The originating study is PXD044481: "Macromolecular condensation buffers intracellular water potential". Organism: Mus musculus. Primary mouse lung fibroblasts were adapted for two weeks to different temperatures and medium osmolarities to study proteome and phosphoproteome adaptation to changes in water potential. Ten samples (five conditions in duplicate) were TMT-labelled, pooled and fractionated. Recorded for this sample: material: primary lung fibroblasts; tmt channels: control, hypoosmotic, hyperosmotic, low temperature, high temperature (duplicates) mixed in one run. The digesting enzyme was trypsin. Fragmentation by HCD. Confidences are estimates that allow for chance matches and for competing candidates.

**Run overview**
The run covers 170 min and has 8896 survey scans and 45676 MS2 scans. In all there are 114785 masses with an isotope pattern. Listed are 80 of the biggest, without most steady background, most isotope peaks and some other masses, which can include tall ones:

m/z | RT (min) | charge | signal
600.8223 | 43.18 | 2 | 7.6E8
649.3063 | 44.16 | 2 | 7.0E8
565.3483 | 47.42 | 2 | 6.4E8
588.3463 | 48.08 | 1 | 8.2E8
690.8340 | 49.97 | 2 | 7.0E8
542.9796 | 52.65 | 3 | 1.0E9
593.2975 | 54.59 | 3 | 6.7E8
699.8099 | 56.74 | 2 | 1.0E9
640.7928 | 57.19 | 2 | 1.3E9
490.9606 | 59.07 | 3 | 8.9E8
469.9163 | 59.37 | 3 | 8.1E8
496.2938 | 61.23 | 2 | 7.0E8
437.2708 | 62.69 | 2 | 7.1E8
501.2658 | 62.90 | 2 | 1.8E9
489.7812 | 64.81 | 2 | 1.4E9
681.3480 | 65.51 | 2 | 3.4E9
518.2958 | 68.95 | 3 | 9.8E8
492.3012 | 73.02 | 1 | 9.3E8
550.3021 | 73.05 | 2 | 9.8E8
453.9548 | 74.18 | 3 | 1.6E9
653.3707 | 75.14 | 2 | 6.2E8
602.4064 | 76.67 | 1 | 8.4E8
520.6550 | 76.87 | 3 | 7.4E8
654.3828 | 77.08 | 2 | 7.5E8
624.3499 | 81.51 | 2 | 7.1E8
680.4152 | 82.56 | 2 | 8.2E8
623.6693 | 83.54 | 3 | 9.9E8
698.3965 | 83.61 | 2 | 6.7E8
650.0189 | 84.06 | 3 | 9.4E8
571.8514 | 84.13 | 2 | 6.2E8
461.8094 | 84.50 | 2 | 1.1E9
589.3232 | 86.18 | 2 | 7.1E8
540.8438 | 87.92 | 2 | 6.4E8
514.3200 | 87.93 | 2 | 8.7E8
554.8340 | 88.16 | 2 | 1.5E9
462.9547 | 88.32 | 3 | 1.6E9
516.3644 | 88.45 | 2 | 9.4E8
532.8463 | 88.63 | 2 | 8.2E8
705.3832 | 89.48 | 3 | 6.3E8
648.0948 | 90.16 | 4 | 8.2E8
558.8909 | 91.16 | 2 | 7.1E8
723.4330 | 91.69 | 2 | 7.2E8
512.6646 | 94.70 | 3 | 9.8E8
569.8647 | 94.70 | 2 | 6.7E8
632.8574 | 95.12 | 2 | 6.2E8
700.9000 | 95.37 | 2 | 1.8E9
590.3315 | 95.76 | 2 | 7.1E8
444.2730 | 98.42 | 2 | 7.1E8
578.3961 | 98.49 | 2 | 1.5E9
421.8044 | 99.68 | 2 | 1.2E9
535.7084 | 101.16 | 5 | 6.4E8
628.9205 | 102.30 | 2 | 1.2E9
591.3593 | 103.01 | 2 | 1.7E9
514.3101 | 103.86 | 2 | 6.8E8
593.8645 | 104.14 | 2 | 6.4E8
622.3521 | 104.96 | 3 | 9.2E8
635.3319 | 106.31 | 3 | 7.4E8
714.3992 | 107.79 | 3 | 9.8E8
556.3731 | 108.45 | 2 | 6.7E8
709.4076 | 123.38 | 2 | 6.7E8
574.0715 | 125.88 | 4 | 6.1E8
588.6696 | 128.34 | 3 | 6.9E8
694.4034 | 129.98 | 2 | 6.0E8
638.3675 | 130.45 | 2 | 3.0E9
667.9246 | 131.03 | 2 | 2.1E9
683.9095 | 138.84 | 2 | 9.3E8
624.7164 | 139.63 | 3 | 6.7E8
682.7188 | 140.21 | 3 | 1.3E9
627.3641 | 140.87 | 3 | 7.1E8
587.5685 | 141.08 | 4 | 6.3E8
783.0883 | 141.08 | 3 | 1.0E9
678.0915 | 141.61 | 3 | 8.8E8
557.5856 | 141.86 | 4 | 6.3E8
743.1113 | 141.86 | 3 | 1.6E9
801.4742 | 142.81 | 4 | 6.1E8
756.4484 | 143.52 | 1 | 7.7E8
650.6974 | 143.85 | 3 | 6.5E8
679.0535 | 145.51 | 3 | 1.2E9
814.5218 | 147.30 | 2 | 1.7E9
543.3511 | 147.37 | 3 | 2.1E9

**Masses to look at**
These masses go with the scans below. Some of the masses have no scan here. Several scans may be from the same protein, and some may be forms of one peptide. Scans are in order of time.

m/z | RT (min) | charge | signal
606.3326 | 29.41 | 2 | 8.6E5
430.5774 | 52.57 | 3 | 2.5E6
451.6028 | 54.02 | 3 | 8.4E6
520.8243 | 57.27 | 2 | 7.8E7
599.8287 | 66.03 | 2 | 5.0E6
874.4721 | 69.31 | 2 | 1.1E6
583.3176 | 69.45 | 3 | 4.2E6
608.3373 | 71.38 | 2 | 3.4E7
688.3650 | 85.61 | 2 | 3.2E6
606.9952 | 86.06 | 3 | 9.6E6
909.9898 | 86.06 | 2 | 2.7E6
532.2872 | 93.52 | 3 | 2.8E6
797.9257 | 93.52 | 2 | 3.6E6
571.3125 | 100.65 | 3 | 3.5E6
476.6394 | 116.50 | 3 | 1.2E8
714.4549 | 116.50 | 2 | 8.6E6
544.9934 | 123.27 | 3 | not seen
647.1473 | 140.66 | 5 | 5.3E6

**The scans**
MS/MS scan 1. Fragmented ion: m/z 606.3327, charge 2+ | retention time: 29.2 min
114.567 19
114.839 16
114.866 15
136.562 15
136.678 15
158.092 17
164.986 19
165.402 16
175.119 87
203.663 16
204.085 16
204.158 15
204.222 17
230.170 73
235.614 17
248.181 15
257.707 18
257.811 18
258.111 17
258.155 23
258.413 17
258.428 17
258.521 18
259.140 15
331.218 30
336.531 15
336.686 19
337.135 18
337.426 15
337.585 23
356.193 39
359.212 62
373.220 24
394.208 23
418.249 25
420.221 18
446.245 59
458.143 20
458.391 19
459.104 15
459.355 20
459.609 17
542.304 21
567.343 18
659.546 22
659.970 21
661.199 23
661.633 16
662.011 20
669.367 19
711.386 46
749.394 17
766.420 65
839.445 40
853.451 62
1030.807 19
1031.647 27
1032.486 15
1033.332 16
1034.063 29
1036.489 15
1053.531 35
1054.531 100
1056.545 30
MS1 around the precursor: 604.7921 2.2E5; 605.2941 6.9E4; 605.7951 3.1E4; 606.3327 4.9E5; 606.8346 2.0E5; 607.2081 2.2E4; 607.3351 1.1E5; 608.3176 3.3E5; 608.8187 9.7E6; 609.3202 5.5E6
Possible sequences: {"[TMT6plex]-ESPPAQPTR": 0.99}
Fragment assignments: y1-NH3 at 158.092 | y1 at 175.119 | whole tag at 230.170 | y2-H2O at 258.155 | y2-NH3 at 259.140 | a1 at 331.218 | y3-NH3 at 356.193 | b1 at 359.212 | y3 at 373.220 | int(PPAQ) at 394.208 | a2 at 418.249 | b2 at 446.245 | y6 at 669.367 | b5 at 711.386 | y7-NH3 at 749.394 | y7 at 766.420 | b6 at 839.445 | y8 at 853.451

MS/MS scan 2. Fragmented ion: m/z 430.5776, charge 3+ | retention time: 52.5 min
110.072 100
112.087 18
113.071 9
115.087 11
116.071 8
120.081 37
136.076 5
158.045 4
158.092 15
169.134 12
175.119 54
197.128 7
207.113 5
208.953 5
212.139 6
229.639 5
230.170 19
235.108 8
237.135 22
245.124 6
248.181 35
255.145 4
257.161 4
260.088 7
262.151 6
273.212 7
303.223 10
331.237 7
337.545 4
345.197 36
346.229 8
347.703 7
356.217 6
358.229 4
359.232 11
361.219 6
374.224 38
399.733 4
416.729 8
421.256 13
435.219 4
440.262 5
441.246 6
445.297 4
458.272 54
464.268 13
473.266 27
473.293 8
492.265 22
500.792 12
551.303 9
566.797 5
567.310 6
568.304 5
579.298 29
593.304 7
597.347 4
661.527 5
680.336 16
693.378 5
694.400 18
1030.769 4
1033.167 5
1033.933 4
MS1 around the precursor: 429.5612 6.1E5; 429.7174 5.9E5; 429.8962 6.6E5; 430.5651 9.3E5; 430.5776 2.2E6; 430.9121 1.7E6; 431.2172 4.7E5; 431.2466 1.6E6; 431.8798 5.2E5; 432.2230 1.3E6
Possible sequences: {"[TMT6plex]-DFSPRPVSR": 0.99}
Fragment assignments: imm R-NH3 at 112.087 | imm F at 120.081 | y1-NH3 at 158.092 | int(PV-CO) at 169.134 | y1 at 175.119 | int(PV) at 197.128 | int(FS-CO) at 207.113 | y4++ at 229.639 | whole tag at 230.170 | int(FS) at 235.108 | y2-NH3 at 245.124 | y2 at 262.151 | b1 at 345.197 | y6-NH3++ at 347.703 | y6++ at 356.217 | y3 at 361.219 | y7++ at 399.733 | b5++ at 416.729 | y4-H2O at 440.262 | y4-NH3 at 441.246 | y4 at 458.272 | a2 at 464.268 | y8++ at 473.266 | b2 at 492.265 | a3 at 551.303 | b3 at 579.298 | y5-NH3 at 597.347 | y6-NH3 at 694.400

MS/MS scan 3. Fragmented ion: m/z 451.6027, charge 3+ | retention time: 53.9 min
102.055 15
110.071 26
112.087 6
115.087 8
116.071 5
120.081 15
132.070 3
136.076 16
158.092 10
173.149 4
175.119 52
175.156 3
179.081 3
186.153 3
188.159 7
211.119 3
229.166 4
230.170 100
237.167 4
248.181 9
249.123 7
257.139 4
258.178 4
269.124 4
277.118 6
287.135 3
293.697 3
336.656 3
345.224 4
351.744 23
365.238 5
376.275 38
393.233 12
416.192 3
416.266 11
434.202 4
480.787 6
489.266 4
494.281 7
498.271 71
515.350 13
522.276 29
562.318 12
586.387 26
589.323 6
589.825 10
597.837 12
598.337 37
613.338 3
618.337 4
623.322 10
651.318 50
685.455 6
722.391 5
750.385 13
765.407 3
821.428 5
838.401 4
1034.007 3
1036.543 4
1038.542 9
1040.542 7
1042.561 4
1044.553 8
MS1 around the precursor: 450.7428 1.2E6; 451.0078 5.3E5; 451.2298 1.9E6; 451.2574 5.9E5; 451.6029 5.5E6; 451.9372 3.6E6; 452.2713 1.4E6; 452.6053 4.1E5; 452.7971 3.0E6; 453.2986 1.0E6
Possible sequences: {"[TMT6plex]-YEEVARK[TMT6plex]": 0.99}
Fragment assignments: imm E at 102.055 | imm R-NH3 at 112.087 | imm Y at 136.076 | whole tag at 230.170 | y2-NH3++ at 258.178 | y3-NH3++ at 293.697 | y4++ at 351.744 | a1 at 365.238 | y1 at 376.275 | b1 at 393.233 | y5++ at 416.266 | y6++ at 480.787 | b6++ at 489.266 | a2 at 494.281 | y2-NH3 at 515.350 | b2 at 522.276 | y3-NH3 at 586.387 | a3 at 623.322 | b3 at 651.318 | y4-NH3 at 685.455 | a4 at 722.391 | b4 at 750.385 | b5 at 821.428

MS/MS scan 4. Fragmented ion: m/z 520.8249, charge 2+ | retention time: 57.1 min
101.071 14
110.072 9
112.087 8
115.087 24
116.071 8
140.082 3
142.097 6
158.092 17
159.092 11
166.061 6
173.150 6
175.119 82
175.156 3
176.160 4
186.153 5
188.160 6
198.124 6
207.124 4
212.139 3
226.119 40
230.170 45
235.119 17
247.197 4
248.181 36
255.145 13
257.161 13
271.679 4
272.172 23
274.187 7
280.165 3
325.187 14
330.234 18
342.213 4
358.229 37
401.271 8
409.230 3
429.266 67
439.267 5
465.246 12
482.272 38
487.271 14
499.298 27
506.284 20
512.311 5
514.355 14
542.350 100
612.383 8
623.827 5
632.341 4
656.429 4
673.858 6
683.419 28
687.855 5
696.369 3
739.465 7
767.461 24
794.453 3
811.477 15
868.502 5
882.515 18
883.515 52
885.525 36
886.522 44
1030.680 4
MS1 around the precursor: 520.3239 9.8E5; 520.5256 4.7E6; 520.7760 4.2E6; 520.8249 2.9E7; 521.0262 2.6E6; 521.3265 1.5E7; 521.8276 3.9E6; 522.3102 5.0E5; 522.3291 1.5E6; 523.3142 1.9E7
Possible sequences: {"[TMT6plex]-QALPQVR": 0.98}
Fragment assignments: imm Q at 101.071 | imm R-NH3 at 112.087 | y1-NH3 at 158.092 | y1 at 175.119 | int(PQ-CO) at 198.124 | int(PQ) at 226.119 | whole tag at 230.170 | y2-NH3 at 257.161 | y2 at 274.187 | int(PQV) at 325.187 | a1 at 330.234 | y6++ at 342.213 | b1 at 358.229 | a2 at 401.271 | b2 at 429.266 | y4-NH3 at 482.272 | y4 at 499.298 | precursor-NH3++ at 512.311 | a3 at 514.355 | b3 at 542.350 | y5 at 612.383 | y6 at 683.419 | a5 at 739.465 | b5 at 767.461

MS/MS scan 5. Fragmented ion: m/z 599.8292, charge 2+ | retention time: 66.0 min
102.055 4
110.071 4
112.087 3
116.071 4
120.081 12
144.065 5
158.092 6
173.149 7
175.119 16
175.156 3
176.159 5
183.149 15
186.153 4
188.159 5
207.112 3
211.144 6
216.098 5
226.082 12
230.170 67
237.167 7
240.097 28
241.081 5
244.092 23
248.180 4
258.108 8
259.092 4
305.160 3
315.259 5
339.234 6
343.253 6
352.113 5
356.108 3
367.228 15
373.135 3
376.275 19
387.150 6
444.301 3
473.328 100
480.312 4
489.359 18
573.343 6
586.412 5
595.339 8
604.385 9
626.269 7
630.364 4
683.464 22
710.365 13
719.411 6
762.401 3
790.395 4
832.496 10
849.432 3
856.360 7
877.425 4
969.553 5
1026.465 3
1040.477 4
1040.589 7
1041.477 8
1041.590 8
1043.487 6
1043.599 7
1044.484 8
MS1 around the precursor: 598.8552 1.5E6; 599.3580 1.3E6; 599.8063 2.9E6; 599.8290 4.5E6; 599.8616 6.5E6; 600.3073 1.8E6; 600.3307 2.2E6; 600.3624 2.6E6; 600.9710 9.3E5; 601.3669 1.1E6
Possible sequences: {"[Acetyl]-TNEEPLPK[TMT6plex]": 0.99}
Fragment assignments: imm E at 102.055 | a1 at 116.071 | b1 at 144.065 | whole tag at 230.170 | b2-H2O at 240.097 | b2-NH3 at 241.081 | b2 at 258.108 | int(NEE) at 373.135 | y1 at 376.275 | b3 at 387.150 | y2 at 473.328 | y3 at 586.412 | y4 at 683.464
Probably mixed in: [TMT6plex]-LTEGC[Carbamidomethyl]SFR (2+, m/z 599.81): y1 at 175.119 | b2 at 444.301 | b3 at 573.343 | y5 at 626.269 | b4 at 630.364 | b5 at 790.395 | y7 at 856.360 | b6 at 877.425

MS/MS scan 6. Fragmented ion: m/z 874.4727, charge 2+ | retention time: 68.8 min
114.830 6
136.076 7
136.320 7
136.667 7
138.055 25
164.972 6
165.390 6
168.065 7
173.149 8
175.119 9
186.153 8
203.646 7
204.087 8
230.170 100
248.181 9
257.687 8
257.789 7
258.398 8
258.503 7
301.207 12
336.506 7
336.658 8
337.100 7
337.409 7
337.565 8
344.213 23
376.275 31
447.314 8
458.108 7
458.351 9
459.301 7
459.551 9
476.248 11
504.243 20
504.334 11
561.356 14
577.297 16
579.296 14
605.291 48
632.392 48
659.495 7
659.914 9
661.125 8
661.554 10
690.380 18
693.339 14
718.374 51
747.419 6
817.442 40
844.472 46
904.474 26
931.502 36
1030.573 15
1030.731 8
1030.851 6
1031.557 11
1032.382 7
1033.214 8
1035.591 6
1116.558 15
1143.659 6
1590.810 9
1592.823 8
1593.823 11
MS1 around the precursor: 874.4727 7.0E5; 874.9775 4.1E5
Possible sequences: {"[TMT6plex]-NC[Carbamidomethyl]TIVSPDAGGAK[TMT6plex]": 0.99}
Fragment assignments: whole tag at 230.170 | b1 at 344.213 | y1 at 376.275 | y2 at 447.314 | a2 at 476.248 | b2 at 504.243 | y3 at 504.334 | y4 at 561.356 | a3 at 577.297 | b3 at 605.291 | y5 at 632.392 | a4 at 690.380 | b4 at 718.374 | y6 at 747.419 | b5 at 817.442 | y7 at 844.472 | b6 at 904.474 | y8 at 931.502 | y9 at 1030.573 | b8 at 1116.558 | y10 at 1143.659

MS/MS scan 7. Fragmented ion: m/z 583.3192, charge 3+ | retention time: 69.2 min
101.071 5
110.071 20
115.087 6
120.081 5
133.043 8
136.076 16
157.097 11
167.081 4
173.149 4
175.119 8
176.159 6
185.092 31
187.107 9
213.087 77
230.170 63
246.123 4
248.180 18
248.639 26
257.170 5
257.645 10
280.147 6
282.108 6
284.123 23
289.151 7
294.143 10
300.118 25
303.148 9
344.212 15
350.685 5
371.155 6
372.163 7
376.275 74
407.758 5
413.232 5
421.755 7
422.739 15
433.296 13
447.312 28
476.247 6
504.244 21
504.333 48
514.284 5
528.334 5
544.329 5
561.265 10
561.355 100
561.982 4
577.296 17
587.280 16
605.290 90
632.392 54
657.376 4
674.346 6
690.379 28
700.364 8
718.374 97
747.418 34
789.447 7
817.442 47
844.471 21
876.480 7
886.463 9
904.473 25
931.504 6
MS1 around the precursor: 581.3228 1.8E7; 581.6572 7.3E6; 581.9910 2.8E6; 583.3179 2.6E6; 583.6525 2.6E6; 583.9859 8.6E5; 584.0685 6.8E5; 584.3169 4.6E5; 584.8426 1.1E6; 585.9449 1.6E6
The same neutral mass as scan 6, in a different charge state and at about the same time. The peaks in common include that scan's y1, y2, y3, y4, y5, y6, y7 and y8.
Possible sequences: {"[TMT6plex]-NC[Carbamidomethyl]TIVSPDAGGAK[TMT6plex]": 0.99}
Fragment assignments: imm C(cam) at 133.043 | int(SP-CO) at 157.097 | int(SP-H2O) at 167.081 | int(SP) at 185.092 | int(VS) at 187.107 | int(PD) at 213.087 | whole tag at 230.170 | int(SPD-H2O) at 282.108 | int(PDA) at 284.123 | int(SPD) at 300.118 | b1 at 344.212 | int(SPDA) at 371.155 | y1 at 376.275 | y7++ at 422.739 | y2 at 447.312 | a2 at 476.247 | b2 at 504.244 | y3 at 504.333 | y4-NH3 at 544.329 | y4 at 561.355 | a3 at 577.296 | b3-H2O at 587.280 | b3 at 605.290 | y5 at 632.392 | a4 at 690.379 | b4-H2O at 700.364 | b4 at 718.374 | y6 at 747.418 | a5 at 789.447 | b5 at 817.442 | y7 at 844.471 | a6 at 876.480 | b6-H2O at 886.463 | b6 at 904.473 | y8 at 931.504

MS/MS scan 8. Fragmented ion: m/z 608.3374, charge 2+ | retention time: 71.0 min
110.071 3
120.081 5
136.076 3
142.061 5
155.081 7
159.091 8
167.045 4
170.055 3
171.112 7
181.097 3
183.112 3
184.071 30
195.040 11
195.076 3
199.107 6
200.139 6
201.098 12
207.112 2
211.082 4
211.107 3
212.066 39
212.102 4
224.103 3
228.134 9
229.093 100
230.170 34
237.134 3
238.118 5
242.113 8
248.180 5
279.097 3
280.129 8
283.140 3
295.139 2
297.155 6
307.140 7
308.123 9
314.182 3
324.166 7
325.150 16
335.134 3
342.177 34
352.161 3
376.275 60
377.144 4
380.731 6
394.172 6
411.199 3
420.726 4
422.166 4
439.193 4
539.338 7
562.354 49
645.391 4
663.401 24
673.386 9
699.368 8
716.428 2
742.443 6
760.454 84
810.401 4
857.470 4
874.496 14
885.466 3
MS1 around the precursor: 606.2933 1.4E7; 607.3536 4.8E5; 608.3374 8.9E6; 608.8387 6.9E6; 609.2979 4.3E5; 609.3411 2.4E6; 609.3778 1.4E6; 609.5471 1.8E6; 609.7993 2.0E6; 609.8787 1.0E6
Possible sequences: {"NNLNPTWK[TMT6plex]": 0.99}
Fragment assignments: imm W at 159.091 | int(PT-CO) at 171.112 | int(PT-H2O) at 181.097 | int(PT) at 199.107 | int(NL-CO) at 200.139 | a2 at 201.098 | b2-H2O at 211.082 | b2-NH3 at 212.066 | int(NP) at 212.102 | int(NL) at 228.134 | b2 at 229.093 | whole tag at 230.170 | a3 at 314.182 | b3-H2O at 324.166 | b3-NH3 at 325.150 | b3 at 342.177 | y1 at 376.275 | y4++ at 380.731 | b4-NH3 at 439.193 | y2 at 562.354 | y3-H2O at 645.391 | y3 at 663.401 | y4-H2O at 742.443 | y4 at 760.454 | y5-NH3 at 857.470 | y5 at 874.496

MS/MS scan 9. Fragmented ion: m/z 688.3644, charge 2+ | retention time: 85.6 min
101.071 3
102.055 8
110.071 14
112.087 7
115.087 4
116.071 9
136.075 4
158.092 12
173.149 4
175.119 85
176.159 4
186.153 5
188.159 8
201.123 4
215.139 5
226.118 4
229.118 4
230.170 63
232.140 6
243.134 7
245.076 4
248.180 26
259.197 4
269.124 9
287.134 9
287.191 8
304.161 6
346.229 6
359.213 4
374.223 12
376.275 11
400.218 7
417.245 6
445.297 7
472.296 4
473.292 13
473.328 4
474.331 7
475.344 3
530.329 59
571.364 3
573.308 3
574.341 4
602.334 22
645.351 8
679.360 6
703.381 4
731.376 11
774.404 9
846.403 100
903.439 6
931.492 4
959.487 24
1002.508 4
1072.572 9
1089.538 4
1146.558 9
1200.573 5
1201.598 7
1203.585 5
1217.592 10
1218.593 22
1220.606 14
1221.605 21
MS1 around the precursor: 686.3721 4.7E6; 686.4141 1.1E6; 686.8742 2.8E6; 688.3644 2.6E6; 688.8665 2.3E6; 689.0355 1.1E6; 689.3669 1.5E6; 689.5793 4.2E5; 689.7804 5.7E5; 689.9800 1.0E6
Possible sequences: {"[TMT6plex]-GSVEEDILER": 0.99}
Fragment assignments: imm E at 102.055 | imm R-NH3 at 112.087 | y1-NH3 at 158.092 | y1 at 175.119 | int(VE-CO) at 201.123 | int(LE-CO) at 215.139 | int(VE) at 229.118 | whole tag at 230.170 | int(LE) at 243.134 | int(ED) at 245.076 | a1 at 259.197 | y2-NH3 at 287.134 | b1 at 287.191 | y2 at 304.161 | a2 at 346.229 | b2 at 374.223 | y3-NH3 at 400.218 | y3 at 417.245 | a3 at 445.297 | b3 at 473.292 | y4 at 530.329 | a4 at 574.341 | b4 at 602.334 | y5 at 645.351 | precursor-H2O++ at 679.360 | a5 at 703.381 | b5 at 731.376 | y6 at 774.404 | b6 at 846.403 | y7 at 903.439 | a7 at 931.492 | b7 at 959.487 | y8 at 1002.508 | b8 at 1072.572 | y9 at 1089.538

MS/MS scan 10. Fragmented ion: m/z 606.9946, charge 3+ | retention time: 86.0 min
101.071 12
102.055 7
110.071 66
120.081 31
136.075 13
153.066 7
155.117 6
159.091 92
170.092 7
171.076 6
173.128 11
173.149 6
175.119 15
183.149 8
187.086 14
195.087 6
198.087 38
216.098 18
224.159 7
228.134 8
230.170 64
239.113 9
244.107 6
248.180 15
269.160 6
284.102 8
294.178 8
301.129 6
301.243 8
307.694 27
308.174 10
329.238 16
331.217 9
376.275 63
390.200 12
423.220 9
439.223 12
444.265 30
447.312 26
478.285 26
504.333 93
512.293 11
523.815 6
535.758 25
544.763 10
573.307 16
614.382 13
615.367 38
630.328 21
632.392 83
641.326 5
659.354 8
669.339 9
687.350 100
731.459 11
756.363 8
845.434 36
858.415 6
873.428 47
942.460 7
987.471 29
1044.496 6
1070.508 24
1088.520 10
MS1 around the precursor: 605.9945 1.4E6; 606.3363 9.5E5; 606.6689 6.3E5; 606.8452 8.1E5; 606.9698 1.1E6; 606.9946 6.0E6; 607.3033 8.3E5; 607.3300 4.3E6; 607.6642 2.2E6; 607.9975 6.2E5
Possible sequences: {"[TMT6plex]-VDEGGWNTVQGAK[TMT6plex]": 0.99}
Fragment assignments: imm Q at 101.071 | imm E at 102.055 | imm W at 159.091 | int(NT-H2O) at 198.087 | int(NT) at 216.098 | y2++ at 224.159 | int(VQ) at 228.134 | whole tag at 230.170 | int(GW) at 244.107 | int(WN) at 301.129 | a1 at 301.243 | b1 at 329.238 | y1 at 376.275 | b2 at 444.265 | y2 at 447.312 | y3 at 504.333 | b3 at 573.307 | y4-H2O at 614.382 | y4-NH3 at 615.367 | b4 at 630.328 | y4 at 632.392 | a5 at 659.354 | b5-H2O at 669.339 | b5 at 687.350 | y5 at 731.459 | a6 at 845.434 | b6 at 873.428 | b7 at 987.471 | b8-H2O at 1070.508 | b8 at 1088.520

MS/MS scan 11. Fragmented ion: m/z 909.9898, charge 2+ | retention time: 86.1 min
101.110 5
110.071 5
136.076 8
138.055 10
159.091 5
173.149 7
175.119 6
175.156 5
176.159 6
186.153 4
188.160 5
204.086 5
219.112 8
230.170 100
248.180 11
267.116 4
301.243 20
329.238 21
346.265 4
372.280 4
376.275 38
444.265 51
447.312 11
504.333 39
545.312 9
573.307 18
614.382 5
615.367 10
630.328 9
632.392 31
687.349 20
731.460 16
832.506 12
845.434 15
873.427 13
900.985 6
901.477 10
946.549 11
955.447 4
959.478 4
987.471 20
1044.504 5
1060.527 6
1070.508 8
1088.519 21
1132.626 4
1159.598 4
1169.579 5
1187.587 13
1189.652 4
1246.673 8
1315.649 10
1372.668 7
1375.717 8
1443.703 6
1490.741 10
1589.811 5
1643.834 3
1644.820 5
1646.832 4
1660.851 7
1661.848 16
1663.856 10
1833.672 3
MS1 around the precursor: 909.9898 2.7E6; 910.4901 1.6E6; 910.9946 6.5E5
The same neutral mass as scan 10, in a different charge state and at about the same time. Shared peaks include that scan's b6, b7, b8, y1, y2, y3, y4 and y5.
Possible sequences: {"[TMT6plex]-VDEGGWNTVQGAK[TMT6plex]": 0.99}
Fragment assignments: imm W at 159.091 | whole tag at 230.170 | a1 at 301.243 | b1 at 329.238 | y1 at 376.275 | b2 at 444.265 | y2 at 447.312 | y3 at 504.333 | a3 at 545.312 | b3 at 573.307 | y4-H2O at 614.382 | y4-NH3 at 615.367 | b4 at 630.328 | y4 at 632.392 | b5 at 687.349 | y5 at 731.460 | y6 at 832.506 | a6 at 845.434 | b6 at 873.427 | precursor-H2O++ at 900.985 | precursor-NH3++ at 901.477 | y7 at 946.549 | a7 at 959.478 | b7 at 987.471 | a8 at 1060.527 | b8-H2O at 1070.508 | b8 at 1088.519 | y8 at 1132.626 | a9 at 1159.598 | b9-H2O at 1169.579 | b9 at 1187.587 | y9 at 1189.652 | y10 at 1246.673 | b10 at 1315.649 | b11 at 1372.668 | y11 at 1375.717 | b12 at 1443.703 | y12 at 1490.741

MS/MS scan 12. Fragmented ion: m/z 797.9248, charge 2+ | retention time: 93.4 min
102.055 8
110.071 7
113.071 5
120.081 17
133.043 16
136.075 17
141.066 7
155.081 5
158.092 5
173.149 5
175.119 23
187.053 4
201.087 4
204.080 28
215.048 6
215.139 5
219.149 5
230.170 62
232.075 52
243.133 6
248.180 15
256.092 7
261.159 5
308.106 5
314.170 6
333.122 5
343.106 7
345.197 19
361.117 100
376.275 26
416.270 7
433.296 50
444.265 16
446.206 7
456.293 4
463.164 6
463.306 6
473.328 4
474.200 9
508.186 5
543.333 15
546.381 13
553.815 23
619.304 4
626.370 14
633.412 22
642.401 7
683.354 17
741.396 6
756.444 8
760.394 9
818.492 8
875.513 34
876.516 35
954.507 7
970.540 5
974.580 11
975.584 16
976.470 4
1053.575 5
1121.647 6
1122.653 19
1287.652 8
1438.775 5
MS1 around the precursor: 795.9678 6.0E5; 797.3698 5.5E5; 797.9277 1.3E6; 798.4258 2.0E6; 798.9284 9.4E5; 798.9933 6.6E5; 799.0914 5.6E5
Possible sequences: {"C[Carbamidomethyl]AEIFVGGQSIGK[TMT6plex]": 0.99}
Fragment assignments: imm E at 102.055 | imm F at 120.081 | a1 at 133.043 | int(AE) at 201.087 | a2 at 204.080 | int(EI-CO) at 215.139 | whole tag at 230.170 | b2 at 232.075 | int(EI) at 243.133 | int(IF) at 261.159 | int(AEI) at 314.170 | a3 at 333.122 | b3-H2O at 343.106 | b3 at 361.117 | y1 at 376.275 | y2-NH3 at 416.270 | y2 at 433.296 | a4 at 446.206 | b4 at 474.200 | y3 at 546.381 | y4 at 633.412 | y6 at 818.492 | y7 at 875.513 | y7 isotope at 876.516 | y8 at 974.580 | y9 at 1121.647

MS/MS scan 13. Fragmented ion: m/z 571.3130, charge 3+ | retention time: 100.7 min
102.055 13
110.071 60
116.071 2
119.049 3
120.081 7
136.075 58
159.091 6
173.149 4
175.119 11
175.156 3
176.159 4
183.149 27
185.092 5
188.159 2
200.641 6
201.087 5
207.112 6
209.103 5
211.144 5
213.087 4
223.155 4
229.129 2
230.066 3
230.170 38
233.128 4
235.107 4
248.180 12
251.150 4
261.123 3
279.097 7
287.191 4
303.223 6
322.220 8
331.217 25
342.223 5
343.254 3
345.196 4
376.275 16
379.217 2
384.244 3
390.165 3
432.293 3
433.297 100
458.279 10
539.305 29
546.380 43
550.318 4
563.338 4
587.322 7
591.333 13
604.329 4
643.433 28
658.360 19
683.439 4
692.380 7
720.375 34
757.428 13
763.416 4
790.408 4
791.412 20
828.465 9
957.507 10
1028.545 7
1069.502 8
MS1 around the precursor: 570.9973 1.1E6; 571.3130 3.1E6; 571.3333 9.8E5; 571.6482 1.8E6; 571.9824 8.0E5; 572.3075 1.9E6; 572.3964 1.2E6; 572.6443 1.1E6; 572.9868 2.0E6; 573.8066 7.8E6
Possible sequences: {"[TMT6plex]-TPYEAYDPIGK[TMT6plex]": 0.99}
Fragment assignments: imm E at 102.055 | imm Y at 136.075 | int(PI-CO) at 183.149 | int(DP-CO) at 185.092 | int(EA) at 201.087 | int(AY-CO) at 207.112 | int(PI) at 211.144 | int(DP) at 213.087 | whole tag at 230.170 | int(PY-CO) at 233.128 | int(AY) at 235.107 | int(PY) at 261.123 | int(YD) at 279.097 | a1 at 303.223 | y4++ at 322.220 | b1 at 331.217 | y1 at 376.275 | int(PYE) at 390.165 | y2 at 433.297 | y3 at 546.380 | a3 at 563.338 | b3 at 591.333 | y4 at 643.433 | a4 at 692.380 | b4 at 720.375 | a5 at 763.416 | b5 at 791.412 | b7 at 1069.502
Probably mixed in: [TMT6plex]-LDEAVAEAHLGK[TMT6plex] (3+, m/z 571.00): b2 at 458.279 | b3 at 587.322 | b4 at 658.360 | y4 at 683.439 | b5 at 757.428 | b6 at 828.465 | b7 at 957.507 | b8 at 1028.545

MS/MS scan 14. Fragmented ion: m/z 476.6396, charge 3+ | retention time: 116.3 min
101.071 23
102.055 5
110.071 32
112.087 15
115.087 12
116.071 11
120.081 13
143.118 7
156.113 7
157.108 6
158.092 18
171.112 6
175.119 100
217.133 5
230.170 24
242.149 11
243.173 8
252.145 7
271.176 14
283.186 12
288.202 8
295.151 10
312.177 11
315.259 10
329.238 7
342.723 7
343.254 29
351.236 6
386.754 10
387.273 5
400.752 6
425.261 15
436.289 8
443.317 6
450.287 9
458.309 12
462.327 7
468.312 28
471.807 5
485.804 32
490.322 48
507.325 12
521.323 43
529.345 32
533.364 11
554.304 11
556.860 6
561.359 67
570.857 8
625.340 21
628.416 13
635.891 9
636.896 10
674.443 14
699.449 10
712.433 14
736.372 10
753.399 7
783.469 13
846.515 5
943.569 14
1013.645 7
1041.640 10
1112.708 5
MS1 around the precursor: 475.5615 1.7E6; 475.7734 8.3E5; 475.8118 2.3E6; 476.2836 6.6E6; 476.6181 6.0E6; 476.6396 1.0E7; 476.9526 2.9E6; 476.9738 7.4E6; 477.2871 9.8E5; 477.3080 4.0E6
Possible sequences: {"[TMT6plex]-VRPFAVAAVLR": 0.99}
Fragment assignments: imm R-NH3 at 112.087 | imm F at 120.081 | int(AV-CO) at 143.118 | y1-H2O at 157.108 | y1-NH3 at 158.092 | int(AV) at 171.112 | y1 at 175.119 | whole tag at 230.170 | int(AVA) at 242.149 | b2++ at 243.173 | y2-NH3 at 271.176 | b3-NH3++ at 283.186 | y2 at 288.202 | b1 at 329.238 | y3 at 387.273 | b5++ at 400.752 | b6++ at 450.287 | y4 at 458.309 | b2-NH3 at 468.312 | b7++ at 485.804 | b8++ at 521.323 | y5 at 529.345 | b9++ at 570.857 | y6 at 628.416 | y7 at 699.449 | b4-NH3 at 712.433 | b5-NH3 at 783.469 | y8 at 846.515 | y9 at 943.569 | a8 at 1013.645 | b8 at 1041.640

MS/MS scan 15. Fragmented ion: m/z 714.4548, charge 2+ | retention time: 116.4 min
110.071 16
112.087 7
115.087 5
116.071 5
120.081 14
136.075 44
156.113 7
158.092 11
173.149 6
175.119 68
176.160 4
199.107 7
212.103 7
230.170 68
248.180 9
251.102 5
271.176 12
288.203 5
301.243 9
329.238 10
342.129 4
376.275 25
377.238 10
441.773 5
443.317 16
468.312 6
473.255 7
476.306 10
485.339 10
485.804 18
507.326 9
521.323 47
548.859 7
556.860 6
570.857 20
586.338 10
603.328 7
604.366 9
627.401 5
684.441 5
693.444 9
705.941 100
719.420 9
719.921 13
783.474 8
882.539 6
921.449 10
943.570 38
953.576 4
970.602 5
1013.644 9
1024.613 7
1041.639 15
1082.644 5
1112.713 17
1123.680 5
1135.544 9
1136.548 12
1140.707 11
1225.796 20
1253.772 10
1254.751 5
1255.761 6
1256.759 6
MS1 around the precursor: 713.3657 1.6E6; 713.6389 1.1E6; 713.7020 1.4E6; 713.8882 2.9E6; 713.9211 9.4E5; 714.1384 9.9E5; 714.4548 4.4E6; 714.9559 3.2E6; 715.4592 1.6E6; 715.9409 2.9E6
Same neutral mass as scan 14, at another charge and at about the same time. Shared peaks include scan 14's b1, b7++, b8, b8++, b9++, y1, y2 and y9.
Possible sequences: {"[TMT6plex]-VRPFAVAAVLR": 0.99}
Fragment assignments: imm R-NH3 at 112.087 | imm F at 120.081 | y1-NH3 at 158.092 | y1 at 175.119 | whole tag at 230.170 | y2-NH3 at 271.176 | y2 at 288.203 | a1 at 301.243 | b1 at 329.238 | b6-NH3++ at 441.773 | b2-NH3 at 468.312 | b2 at 485.339 | b7++ at 485.804 | b8++ at 521.323 | b9++ at 570.857 | b10++ at 627.401 | precursor-NH3++ at 705.941 | b5-NH3 at 783.474 | b6-NH3 at 882.539 | y9 at 943.570 | b7-NH3 at 953.576 | b7 at 970.602 | a8 at 1013.644 | b8-NH3 at 1024.613 | b8 at 1041.639 | y10-NH3 at 1082.644 | a9 at 1112.713 | b9-NH3 at 1123.680 | b9 at 1140.707

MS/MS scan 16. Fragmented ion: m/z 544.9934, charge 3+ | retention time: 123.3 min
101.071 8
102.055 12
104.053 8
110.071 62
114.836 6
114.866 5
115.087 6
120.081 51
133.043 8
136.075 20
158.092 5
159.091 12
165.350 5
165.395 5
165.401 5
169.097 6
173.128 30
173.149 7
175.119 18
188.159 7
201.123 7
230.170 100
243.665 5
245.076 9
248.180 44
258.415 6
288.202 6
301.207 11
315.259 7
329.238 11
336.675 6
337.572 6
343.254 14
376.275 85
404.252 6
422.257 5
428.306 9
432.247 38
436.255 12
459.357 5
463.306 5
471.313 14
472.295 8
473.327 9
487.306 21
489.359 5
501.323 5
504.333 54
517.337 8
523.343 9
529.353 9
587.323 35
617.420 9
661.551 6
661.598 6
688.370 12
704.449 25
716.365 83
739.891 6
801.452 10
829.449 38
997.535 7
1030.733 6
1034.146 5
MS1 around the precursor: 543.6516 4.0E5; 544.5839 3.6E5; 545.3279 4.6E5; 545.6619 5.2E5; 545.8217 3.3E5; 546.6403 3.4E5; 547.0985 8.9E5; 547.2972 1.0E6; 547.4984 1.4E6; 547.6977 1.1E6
Possible sequences: {"[TMT6plex]-LEDELVSLQK[TMT6plex] picked at isotope +1": 0.99}
Fragment assignments: imm Q at 101.071 | imm E at 102.055 | whole tag at 230.170 | a1 at 315.259 | b1 at 343.254 | y1 at 376.275 | b2 at 472.295 | y2-NH3 at 487.306 | y2 at 504.333 | b3 at 587.323 | y3 at 617.420 | a4 at 688.370 | y4 at 704.449 | b4 at 716.365 | a5 at 801.452 | b5 at 829.449 | b7-H2O at 997.535

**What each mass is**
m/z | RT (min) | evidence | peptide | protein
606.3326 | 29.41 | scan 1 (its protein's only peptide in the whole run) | [TMT6plex]-ESPPAQPTR | Abcb8 (rests on one peptide)
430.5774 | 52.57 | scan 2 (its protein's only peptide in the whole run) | [TMT6plex]-DFSPRPVSR | Jcad (rests on one peptide)
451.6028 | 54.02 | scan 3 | [TMT6plex]-YEEVARK[TMT6plex] | Tpm1 (or a close relative)
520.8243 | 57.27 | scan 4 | [TMT6plex]-QALPQVR | Cpne1
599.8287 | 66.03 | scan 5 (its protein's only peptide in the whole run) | [Acetyl]-TNEEPLPK[TMT6plex] | Wtap (rests on one peptide)
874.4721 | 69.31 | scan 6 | [TMT6plex]-NC[Carbamidomethyl]TIVSPDAGGAK[TMT6plex] | Prps1
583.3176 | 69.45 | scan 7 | [TMT6plex]-NC[Carbamidomethyl]TIVSPDAGGAK[TMT6plex] | Prps1
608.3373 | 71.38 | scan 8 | NNLNPTWK[TMT6plex] | Cpne1
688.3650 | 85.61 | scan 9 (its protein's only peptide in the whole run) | [TMT6plex]-GSVEEDILER | Chd1 (rests on one peptide)
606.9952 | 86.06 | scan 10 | [TMT6plex]-VDEGGWNTVQGAK[TMT6plex] | Eif4g3
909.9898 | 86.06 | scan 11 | [TMT6plex]-VDEGGWNTVQGAK[TMT6plex] | Eif4g3
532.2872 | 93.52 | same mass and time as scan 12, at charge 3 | C[Carbamidomethyl]AEIFVGGQSIGK[TMT6plex] | Farsb
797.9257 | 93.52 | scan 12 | C[Carbamidomethyl]AEIFVGGQSIGK[TMT6plex] | Farsb
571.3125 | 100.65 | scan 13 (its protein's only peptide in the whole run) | [TMT6plex]-TPYEAYDPIGK[TMT6plex] | Kirrel1 (rests on one peptide)
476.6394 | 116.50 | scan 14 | [TMT6plex]-VRPFAVAAVLR | Farsb
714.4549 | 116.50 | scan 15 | [TMT6plex]-VRPFAVAAVLR | Farsb
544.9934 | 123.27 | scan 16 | [TMT6plex]-LEDELVSLQK[TMT6plex] picked at isotope +1 | Tpm1
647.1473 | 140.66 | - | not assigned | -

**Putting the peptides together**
- Scans 3 and 16: 2 peptides of Tropomyosin alpha-1 chain (Tpm1, P58771). These scans cover residues 39-48 and 162-168 of its 284 residues. 1 of the peptides could also come from a close relative.
- Scans 4 and 8: 2 peptides of Copine-1 (Cpne1, Q8C166). These scans cover residues 182-189 and 377-383 of its 536 residues.
- Scans 12, 14 and 15: 2 peptides of Phenylalanine--tRNA ligase beta subunit (Farsb, Q9WUA2). These scans cover residues 117-127 and 548-560 of its 589 residues.